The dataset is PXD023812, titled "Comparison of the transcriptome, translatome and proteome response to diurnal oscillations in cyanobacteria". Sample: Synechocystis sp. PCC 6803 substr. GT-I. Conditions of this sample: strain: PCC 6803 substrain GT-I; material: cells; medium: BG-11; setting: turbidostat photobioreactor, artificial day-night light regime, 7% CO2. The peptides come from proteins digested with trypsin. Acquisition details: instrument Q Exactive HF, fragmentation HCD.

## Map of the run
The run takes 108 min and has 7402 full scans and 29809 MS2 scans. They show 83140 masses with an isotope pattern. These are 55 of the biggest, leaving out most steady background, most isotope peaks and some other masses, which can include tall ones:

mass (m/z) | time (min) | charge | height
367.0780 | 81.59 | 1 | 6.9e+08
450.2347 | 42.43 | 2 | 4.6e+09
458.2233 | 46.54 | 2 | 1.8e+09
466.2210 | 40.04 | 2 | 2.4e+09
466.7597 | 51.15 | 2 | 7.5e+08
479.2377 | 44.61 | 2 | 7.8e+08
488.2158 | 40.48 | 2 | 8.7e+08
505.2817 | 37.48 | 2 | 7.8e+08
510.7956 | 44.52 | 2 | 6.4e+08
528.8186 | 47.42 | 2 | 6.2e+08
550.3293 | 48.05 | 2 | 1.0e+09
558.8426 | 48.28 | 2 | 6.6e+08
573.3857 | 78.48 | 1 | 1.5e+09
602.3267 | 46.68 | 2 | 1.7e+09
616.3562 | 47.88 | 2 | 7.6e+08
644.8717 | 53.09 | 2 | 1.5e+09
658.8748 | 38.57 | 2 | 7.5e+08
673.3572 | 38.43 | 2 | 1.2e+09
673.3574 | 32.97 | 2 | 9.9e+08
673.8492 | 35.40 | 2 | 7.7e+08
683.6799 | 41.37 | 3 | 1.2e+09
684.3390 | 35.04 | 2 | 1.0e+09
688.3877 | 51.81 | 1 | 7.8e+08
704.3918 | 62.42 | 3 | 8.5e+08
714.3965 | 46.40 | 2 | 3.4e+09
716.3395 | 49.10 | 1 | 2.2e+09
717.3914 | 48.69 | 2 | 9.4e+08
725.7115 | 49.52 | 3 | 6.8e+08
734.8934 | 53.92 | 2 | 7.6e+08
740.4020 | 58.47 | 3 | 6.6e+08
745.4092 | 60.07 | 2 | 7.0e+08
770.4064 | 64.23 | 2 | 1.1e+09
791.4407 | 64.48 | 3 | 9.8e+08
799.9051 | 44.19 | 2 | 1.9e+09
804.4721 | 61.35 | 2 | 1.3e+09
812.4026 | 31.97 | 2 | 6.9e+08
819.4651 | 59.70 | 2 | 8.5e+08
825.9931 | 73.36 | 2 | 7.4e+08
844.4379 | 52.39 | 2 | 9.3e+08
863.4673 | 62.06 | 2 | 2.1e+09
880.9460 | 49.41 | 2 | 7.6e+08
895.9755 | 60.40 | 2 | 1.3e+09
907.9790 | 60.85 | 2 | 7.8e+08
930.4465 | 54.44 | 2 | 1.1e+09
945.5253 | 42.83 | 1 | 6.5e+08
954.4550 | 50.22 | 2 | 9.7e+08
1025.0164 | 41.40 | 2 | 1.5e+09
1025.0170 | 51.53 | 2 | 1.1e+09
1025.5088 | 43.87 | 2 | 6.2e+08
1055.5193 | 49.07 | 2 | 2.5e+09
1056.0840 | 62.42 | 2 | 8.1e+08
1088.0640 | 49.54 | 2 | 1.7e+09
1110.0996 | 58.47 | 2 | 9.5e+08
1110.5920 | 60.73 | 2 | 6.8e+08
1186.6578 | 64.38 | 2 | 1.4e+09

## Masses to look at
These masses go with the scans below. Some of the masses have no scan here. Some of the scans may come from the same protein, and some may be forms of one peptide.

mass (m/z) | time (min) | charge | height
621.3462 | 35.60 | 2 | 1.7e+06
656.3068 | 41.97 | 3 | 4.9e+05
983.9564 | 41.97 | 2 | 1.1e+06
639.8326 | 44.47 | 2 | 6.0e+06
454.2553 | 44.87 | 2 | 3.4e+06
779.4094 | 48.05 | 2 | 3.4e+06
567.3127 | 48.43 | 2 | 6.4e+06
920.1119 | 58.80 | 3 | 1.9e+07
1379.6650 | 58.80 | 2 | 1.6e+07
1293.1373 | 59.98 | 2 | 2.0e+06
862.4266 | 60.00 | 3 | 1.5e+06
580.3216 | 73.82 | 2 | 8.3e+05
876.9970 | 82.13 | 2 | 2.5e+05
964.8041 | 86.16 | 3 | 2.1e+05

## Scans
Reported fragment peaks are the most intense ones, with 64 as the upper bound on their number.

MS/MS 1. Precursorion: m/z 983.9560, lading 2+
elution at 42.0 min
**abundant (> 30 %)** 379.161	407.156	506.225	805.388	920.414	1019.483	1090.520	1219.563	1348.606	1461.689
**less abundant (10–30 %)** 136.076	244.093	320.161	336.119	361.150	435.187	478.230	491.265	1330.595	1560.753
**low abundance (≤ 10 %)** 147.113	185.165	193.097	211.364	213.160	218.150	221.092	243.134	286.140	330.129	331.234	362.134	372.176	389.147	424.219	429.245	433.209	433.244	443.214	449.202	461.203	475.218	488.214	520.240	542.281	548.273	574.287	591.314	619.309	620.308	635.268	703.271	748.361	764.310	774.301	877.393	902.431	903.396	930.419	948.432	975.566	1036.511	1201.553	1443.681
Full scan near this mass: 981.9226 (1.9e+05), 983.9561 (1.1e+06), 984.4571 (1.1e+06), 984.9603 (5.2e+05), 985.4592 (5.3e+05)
Identified fragments: y(8) (920.41), y(12) (1348.61), y(13) (1461.69), y(9) (1019.48), y(7) (805.39), y(10) (1090.52), a(4) (379.16), b(4) (407.16), b(5) (506.23), a(5) (478.23), internal-GYV (320.16), internal-DGYV (435.19), imm. Y (136.08), y(4) (491.27), b(3) (244.09), y(14) (1560.75), internal-DGY (336.12), y(5) (620.31), b(9) (948.43), y(2) (218.15), b(6) (619.31), b(8) (877.39), b(5)-H2O (488.21), a(6) (591.31), y(1) (147.11), b(4)-H2O (389.15), internal-GY (221.09), internal-GY-CO (193.10), y(13)-H2O (1443.68), y(8)-NH3 (903.40), internal-VI (213.16), internal-IE (243.13), internal-GYVI (433.24), internal-IEE (372.18), internal-VI-CO (185.17), internal-EEA (330.13), y(3) (331.23), internal-IEEA (443.21), internal-AVN(deam) (286.14), b(9)-H2O (930.42)
Likeliest peptide: ADGYVIEEAVN(deam)GQEC(cam)LAK, high, 99%

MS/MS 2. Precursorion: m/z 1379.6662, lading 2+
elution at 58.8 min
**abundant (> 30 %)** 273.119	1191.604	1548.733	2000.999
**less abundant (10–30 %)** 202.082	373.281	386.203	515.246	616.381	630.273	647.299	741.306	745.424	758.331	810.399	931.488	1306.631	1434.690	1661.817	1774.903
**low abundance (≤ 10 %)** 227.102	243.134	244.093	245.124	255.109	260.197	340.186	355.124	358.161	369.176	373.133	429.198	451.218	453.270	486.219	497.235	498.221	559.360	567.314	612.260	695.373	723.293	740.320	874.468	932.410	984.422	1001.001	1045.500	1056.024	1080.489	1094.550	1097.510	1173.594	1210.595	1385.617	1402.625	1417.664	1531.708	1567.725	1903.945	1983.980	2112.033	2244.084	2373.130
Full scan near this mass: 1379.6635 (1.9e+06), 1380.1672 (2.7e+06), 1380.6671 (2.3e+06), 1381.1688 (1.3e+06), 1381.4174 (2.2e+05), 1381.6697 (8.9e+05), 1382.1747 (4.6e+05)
Identified fragments: y(10) (1191.60), y(17) (2001.00), y(13) (1548.73), b(3) (273.12), y(14) (1661.82), y(11) (1306.63), b(7) (758.33), b(2) (202.08), b(4) (386.20), y(8) (931.49), y(5) (616.38), y(15) (1774.90), y(6) (745.42), b(5) (515.25), b(6) (630.27), y(3) (373.28), y(12) (1434.69), b(7)-NH3 (741.31), b(7)-H2O (740.32), y(17)++ (1001.00), b(11) (1210.60), b(10) (1097.51), y(12)-NH3 (1417.66), y(2) (260.20), y(19) (2244.08), y(17)-NH3 (1983.98), internal-PEL (340.19), b(6)-H2O (612.26), y(18)-NH3 (2112.03), internal-LE (243.13), y(13)-NH3 (1531.71), a(3) (245.12), internal-LEDQ (486.22), b(3)-H2O (255.11), b(10)-NH3 (1080.49), b(9) (984.42), b(5)-H2O (497.24), b(5)-NH3 (498.22), y(4) (559.36), y(7) (874.47), internal-PELLNQ (695.37), y(16) (1903.95), b(14) (1567.73), internal-PELLN (567.31), internal-ALED (429.20), y(9) (1094.55), internal-PE (227.10), b(4)-NH3 (369.18), internal-EDQ (373.13), y(20) (2373.13), internal-DQ (244.09), y(18)-H2O++ (1056.02), internal-PELL (453.27), y(10)-H2O (1173.59), internal-EDQ-H2O (355.12), internal-LED (358.16)
Likeliest peptide: NSALEDQPELLNQDPYGEEGWLIK, high, 99%

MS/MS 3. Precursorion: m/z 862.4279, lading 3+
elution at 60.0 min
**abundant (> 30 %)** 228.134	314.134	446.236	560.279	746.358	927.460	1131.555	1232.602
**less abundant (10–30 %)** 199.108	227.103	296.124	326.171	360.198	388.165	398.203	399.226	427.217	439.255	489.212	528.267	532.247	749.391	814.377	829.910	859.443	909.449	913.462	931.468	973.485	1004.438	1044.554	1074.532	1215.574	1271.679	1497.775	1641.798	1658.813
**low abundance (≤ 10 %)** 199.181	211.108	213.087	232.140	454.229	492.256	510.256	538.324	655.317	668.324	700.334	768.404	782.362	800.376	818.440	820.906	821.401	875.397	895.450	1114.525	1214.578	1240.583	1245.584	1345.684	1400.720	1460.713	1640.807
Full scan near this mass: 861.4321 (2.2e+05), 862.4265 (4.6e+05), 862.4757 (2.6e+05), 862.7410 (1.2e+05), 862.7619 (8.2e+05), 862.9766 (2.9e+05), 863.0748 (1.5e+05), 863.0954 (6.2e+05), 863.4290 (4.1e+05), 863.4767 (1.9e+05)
Identified fragments: y(6) (746.36), y(4) (446.24), y(10) (1131.56), y(11) (1232.60), y(5) (560.28), internal-TPD (314.13), b(8) (927.46), b(2) (228.13), y(7) (859.44), y(8) (973.49), y(15) (1658.81), internal-PDL (326.17), b(7) (814.38), internal-TPDL (427.22), y(15)-NH3 (1641.80), y(9) (1074.53), internal-TP (199.11), b(3) (388.17), y(15)++ (829.91), b(4) (489.21), internal-PDLL (439.26), internal-TPD-H2O (296.12), b(8)-H2O (909.45), y(11)-NH3 (1215.57), internal-PTDIT (528.27), y(15)-NH3++ (821.40), y(10)-NH3 (1114.53), y(15)-H2O (1640.81), y(12) (1345.68), y(13) (1460.71), internal-PD (213.09), b(2)-NH3 (211.11), y(15)-H2O++ (820.91), b(11) (1240.58)
Likeliest peptide: VQC(cam)TPDLLPTDITGTNIWNPSSR, high, 99%
Further peaks fit a co-eluting peptide: ILPEGGILYLYGPYR (2+, m/z 862.47): y(4) (492.26), y(5) (655.32), y(6) (768.40), y(7) (931.47), y(8) (1044.55), y(11) (1271.68), y(12) (1400.72), y(13) (1497.78)

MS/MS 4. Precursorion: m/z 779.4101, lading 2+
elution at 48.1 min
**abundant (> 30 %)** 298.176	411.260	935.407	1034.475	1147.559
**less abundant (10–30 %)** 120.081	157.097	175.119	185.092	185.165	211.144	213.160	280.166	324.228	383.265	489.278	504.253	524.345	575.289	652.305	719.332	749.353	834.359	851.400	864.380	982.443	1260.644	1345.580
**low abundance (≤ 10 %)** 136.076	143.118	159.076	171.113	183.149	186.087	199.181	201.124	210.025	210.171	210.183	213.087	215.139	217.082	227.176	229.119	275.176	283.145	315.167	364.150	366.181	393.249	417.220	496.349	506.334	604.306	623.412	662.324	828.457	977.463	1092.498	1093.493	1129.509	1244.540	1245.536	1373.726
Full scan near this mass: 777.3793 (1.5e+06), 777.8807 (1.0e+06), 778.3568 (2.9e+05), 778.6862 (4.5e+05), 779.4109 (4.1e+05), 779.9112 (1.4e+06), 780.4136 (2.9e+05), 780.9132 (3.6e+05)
Identified fragments: y(10) (1147.56), b(3) (298.18), y(8) (935.41), y(9) (1034.48), b(4) (411.26), y(11) (1260.64), a(4) (383.27), b(2) (185.09), y(7) (834.36), b(5) (524.35), internal-LV-CO (185.17), y(1) (175.12), y(6) (719.33), internal-PL (211.14), a(2) (157.10), y(4) (489.28), b(3)-H2O (280.17), internal-PLI (324.23), internal-LV (213.16), y(5) (604.31), y(12) (1373.73), internal-VT (201.12), internal-PL-CO (183.15), internal-LI-CO (199.18), internal-LI (227.18), internal-NSL (315.17), b(4)-H2O (393.25), a(5) (496.35), b(6) (623.41), b(5)-H2O (506.33), internal-TD (217.08)
Likeliest peptide: SPLILVTDDDNSLR, high, 99%
Further peaks fit a co-eluting peptide: FYNALM(ox)DAQGIDLDSSASGQGR (3+, m/z 778.02): y(4) (417.22), y(5) (504.25), y(6) (575.29), y(7) (662.32), y(8) (749.35), y(9) (864.38), y(10) (977.46), y(11) (1092.50)

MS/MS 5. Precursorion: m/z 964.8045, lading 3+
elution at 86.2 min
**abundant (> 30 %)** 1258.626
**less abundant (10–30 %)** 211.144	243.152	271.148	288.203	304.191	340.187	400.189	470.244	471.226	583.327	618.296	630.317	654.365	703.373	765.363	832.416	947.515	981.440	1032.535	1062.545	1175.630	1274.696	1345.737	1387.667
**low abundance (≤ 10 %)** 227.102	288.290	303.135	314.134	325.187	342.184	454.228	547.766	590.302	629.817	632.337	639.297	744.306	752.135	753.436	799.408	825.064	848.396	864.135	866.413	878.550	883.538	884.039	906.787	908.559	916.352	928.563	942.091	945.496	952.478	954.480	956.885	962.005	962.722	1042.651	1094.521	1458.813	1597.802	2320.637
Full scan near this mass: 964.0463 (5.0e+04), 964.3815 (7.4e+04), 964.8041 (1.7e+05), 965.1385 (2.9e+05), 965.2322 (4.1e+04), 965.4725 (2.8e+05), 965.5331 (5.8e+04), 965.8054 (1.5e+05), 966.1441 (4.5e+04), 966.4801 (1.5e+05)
Identified fragments: y(11) (1258.63), b(4) (471.23), b(5) (618.30), internal-PLE (340.19), b(8) (981.44), a(2) (243.15), y(2) (288.20), y(12) (1387.67), b(2) (271.15), b(3) (400.19), internal-PL (211.14), y(11)++ 13C (630.32), y(7) (832.42), b(6) (765.36), y(6) (703.37), y(9) (1032.54), y(14) (1597.80), b(9) (1094.52), b(7) (866.41), y(11)++ (629.82), y(14)++ (799.41), y(5) (632.34), internal-EP (227.10), y(8) (945.50), a(5) (590.30), internal-PES (314.13), internal-NPLE (454.23), b(7)-H2O (848.40), internal-NPL (325.19)
Likeliest peptide: (+26)-LMEAFFTDLSNPLEPESIEATQDLR, fairly high, 90%

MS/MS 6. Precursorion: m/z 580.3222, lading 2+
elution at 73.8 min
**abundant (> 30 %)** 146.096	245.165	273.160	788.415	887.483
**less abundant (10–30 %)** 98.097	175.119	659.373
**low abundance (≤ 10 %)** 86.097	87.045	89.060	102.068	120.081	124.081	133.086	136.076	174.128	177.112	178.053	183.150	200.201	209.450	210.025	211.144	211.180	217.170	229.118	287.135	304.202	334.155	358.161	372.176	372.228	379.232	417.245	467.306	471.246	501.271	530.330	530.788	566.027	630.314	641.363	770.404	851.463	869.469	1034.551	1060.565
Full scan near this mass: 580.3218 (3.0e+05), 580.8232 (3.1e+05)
Identified fragments: a(2) (245.17), y(7) (887.48), b(2) (273.16), y(6) (788.42), y(5) (659.37), y(1) (175.12), a(1) (98.10), y(4) (530.33), imm. L/I (86.10), b(3) (372.23), y(3) (417.25), y(6)-H2O (770.40), internal-VEE (358.16), imm. F (120.08), y(8) (1034.55), y(2)-NH3 (287.14), internal-VE (229.12), b(4) (501.27), internal-VEEL (471.25), b(5) (630.31), internal-EEL (372.18), y(5)-H2O (641.36), y(7)-H2O (869.47)
Likeliest peptide: (+26)-VFVEELIER, medium, 65%

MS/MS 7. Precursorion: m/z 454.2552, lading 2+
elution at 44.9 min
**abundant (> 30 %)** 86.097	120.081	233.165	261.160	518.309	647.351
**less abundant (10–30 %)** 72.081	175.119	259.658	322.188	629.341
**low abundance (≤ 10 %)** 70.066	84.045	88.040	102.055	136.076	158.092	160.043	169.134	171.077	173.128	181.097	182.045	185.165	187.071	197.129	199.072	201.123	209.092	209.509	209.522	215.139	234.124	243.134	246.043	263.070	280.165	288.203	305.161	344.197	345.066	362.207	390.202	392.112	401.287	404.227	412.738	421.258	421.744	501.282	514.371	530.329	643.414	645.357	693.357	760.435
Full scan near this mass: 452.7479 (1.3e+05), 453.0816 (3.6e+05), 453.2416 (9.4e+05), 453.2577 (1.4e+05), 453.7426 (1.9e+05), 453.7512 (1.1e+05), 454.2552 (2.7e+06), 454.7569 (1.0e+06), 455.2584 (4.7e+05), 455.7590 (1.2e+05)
Identified fragments: a(2) (233.17), imm. F (120.08), y(4) (518.31), imm. L/I (86.10), y(5) (647.35), b(2) (261.16), y(1) (175.12), imm. V (72.08), y(4)++ (259.66), y(5)-H2O (629.34), y(2) (322.19), y(6) (760.44), y(4)-NH3 (501.28), y(2)-NH3 (305.16), imm. E (102.06), internal-LE (243.13), imm. P (70.07), y(3) (421.26), internal-LE-CO (215.14), internal-PV (197.13), b(3) (390.20), imm. E-H2O (84.05), internal-PV-CO (169.13), y(1)-NH3 (158.09), a(3) (362.21), y(3)-NH3 (404.23), internal-PVF (344.20)
Likeliest peptide: FLEPVFR, high, 99%

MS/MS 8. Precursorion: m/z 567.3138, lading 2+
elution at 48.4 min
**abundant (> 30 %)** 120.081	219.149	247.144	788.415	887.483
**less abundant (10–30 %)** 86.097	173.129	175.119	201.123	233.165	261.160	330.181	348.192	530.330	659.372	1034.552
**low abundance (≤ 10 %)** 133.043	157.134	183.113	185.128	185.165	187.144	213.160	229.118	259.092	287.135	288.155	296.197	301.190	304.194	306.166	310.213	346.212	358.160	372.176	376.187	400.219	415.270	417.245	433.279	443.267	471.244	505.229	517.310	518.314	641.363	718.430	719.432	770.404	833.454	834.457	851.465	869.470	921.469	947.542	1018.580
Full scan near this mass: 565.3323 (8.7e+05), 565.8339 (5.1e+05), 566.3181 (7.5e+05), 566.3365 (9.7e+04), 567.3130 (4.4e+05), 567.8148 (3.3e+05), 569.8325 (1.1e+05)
Identified fragments: a(2) (219.15), y(7) (887.48), b(2) (247.14), imm. F (120.08), y(6) (788.42), y(5) (659.37), internal-VE-CO (201.12), imm. L/I (86.10), y(4) (530.33), y(1) (175.12), y(8) (1034.55), internal-VE (229.12), y(3) (417.25), b(3) (346.21), y(6)-H2O (770.40), internal-VEE (358.16), internal-EEL (372.18), internal-FVE (376.19), internal-VEEL (471.24), y(5)-H2O (641.36), y(2)-NH3 (287.14), internal-EE (259.09), y(3)-NH3 (400.22), internal-FVEE (505.23), y(7)-H2O (869.47)
Likeliest peptide: VFVEELIER, high, 99%

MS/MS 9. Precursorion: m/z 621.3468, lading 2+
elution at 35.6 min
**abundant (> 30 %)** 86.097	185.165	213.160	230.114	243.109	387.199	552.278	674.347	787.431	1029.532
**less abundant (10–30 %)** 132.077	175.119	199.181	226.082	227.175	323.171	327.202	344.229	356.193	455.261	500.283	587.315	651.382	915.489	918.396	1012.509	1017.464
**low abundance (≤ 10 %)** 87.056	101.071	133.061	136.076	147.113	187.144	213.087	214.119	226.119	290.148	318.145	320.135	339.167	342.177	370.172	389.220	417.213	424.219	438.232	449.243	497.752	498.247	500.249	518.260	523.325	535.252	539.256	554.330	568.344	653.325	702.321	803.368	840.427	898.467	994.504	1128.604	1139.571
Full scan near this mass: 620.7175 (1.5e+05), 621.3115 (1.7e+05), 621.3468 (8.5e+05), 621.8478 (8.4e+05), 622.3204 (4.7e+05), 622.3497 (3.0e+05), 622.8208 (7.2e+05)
Identified fragments: y(6) (674.35), a(2) (185.17), imm. L/I (86.10), y(7) (787.43), y(9) (1029.53), internal-NQ (243.11), y(3) (387.20), b(2) (213.16), y(5) (587.32), y(1) (175.12), y(8) (915.49), internal-NQL (356.19), b(3) (327.20), y(9)-NH3 (1012.51), b(4) (455.26), y(4) (500.28), y(3)-NH3 (370.17), imm. N (87.06), imm. Q (101.07), internal-VNQ (342.18), internal-PD (213.09), internal-VN (214.12), y(8)-NH3 (898.47), b(5) (568.34), y(8)-H2O++ (449.24), y(2) (290.15), b(4)-NH3 (438.23), y(10) (1128.60)
Likeliest peptide: LVNQLSSLPDR, high, 99%
Further peaks fit a co-eluting peptide: IIVDTYGGYSR (2+, m/z 622.32): b(2) (227.18), y(5) (539.26), y(6) (702.32), y(7) (803.37), y(8) (918.40), y(9) (1017.46)

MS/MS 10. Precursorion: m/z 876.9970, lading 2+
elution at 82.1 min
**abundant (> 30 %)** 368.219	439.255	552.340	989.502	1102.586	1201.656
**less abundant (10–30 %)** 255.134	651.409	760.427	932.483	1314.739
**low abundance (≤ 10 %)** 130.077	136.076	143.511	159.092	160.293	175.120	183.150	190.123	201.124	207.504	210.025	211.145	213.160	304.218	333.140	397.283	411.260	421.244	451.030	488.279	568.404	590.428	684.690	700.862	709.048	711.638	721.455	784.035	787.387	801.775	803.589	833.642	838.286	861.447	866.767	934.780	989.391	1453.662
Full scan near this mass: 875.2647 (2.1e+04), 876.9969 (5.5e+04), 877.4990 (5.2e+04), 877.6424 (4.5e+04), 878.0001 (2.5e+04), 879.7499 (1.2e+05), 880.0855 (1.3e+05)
Identified fragments: b(4) (439.26), y(11) (989.50), y(12) (1102.59), b(5) (552.34), y(13) (1201.66), b(3) (368.22), b(6) (651.41), y(10) (932.48), y(8) (760.43), b(2) (255.13), y(14) (1314.74), a(4) (411.26), b(4)-H2O (421.24), y(1) (175.12), internal-LALV (397.28), internal-LV (213.16)
Likeliest peptide: (+26)-IDLALVLGGDGTTLAAAR, fairly high, 90%

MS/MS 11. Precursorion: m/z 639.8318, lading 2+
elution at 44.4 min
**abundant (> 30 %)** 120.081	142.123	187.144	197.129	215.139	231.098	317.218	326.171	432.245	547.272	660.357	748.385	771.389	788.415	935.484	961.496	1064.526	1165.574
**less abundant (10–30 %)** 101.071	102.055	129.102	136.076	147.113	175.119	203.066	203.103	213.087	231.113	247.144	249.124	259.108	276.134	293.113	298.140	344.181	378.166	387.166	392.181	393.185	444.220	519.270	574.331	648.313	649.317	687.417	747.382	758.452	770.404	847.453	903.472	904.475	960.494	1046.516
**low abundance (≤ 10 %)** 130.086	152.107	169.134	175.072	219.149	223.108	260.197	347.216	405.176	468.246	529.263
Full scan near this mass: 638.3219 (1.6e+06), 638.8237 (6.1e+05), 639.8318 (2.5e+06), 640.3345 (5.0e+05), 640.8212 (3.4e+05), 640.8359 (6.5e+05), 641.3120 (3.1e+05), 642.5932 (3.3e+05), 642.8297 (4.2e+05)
Identified fragments: a(2) (187.14), b(2)-H2O (197.13), y(4) (432.25), y(8) (935.48), y(6) (660.36), b(2) (215.14), y(9) (1064.53), y(3) (317.22), y(5) (547.27), b(3)-H2O (326.17), y(7) (788.42), y(10) (1165.57), internal-TE (231.10), imm. F (120.08), y(7)-NH3 (771.39), internal-FQ (276.13), internal-TE-CO (203.10), y(1) (147.11), internal-EFQ-H2O (387.17), imm. E (102.06), y(9)-H2O (1046.52), y(1)-H2O (129.10), b(3) (344.18), imm. Q (101.07), internal-TE-H2O (213.09), internal-TEF (378.17), y(7)-H2O (770.40), y(8)++ (468.25), y(5)-H2O (529.26), internal-EFQ (405.18), y(2) (260.20), y(1)-NH3 (130.09)
Likeliest peptide: ITEFQLDN(deam)GLK, high, 99%

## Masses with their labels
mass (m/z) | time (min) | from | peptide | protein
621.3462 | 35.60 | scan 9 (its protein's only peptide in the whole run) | LVNQLSSLPDR | folE (rests on one peptide)
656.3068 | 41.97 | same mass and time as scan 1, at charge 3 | ADGYVIEEAVN(deam)GQEC(cam)LAK | histidine kinase (Q6ZES1)
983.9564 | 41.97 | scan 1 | ADGYVIEEAVN(deam)GQEC(cam)LAK | histidine kinase (Q6ZES1)
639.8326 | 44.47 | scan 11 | ITEFQLDN(deam)GLK | pqqE
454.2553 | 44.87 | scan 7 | FLEPVFR | pqqE
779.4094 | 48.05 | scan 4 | SPLILVTDDDNSLR | histidine kinase (Q6ZES1)
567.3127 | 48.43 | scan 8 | VFVEELIER | Slr1240 protein (P73497)
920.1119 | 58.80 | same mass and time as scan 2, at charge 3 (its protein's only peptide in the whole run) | NSALEDQPELLNQDPYGEEGWLIK | gcvH (rests on one peptide)
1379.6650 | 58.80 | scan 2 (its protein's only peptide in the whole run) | NSALEDQPELLNQDPYGEEGWLIK | gcvH (rests on one peptide)
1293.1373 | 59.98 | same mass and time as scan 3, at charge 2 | VQC(cam)TPDLLPTDITGTNIWNPSSR | moxR
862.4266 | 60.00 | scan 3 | VQC(cam)TPDLLPTDITGTNIWNPSSR | moxR
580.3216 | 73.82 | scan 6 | (+26)-VFVEELIER (uncertain) | Slr1240 protein (P73497), if the peptide is right
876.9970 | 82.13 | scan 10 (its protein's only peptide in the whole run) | (+26)-IDLALVLGGDGTTLAAAR | nadK1 (rests on one peptide)
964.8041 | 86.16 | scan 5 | (+26)-LMEAFFTDLSNPLEPESIEATQDLR | Slr1240 protein (P73497)

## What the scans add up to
- Scans 1 and 4: 2 peptides of histidine kinase (sll5059, Q6ZES1). These scans cover residues 13-26 and 35-52 of its 302 residues.
- Scans 5 and 8: 2 peptides of Slr1240 protein (slr1240, P73497). These scans cover residues 112-145 of its 179 residues. Scan 6 may belong here too.
- Scans 7 and 11: 2 peptides of Protease (pqqE, P74305). These scans cover residues 59-69 and 216-222 of its 524 residues.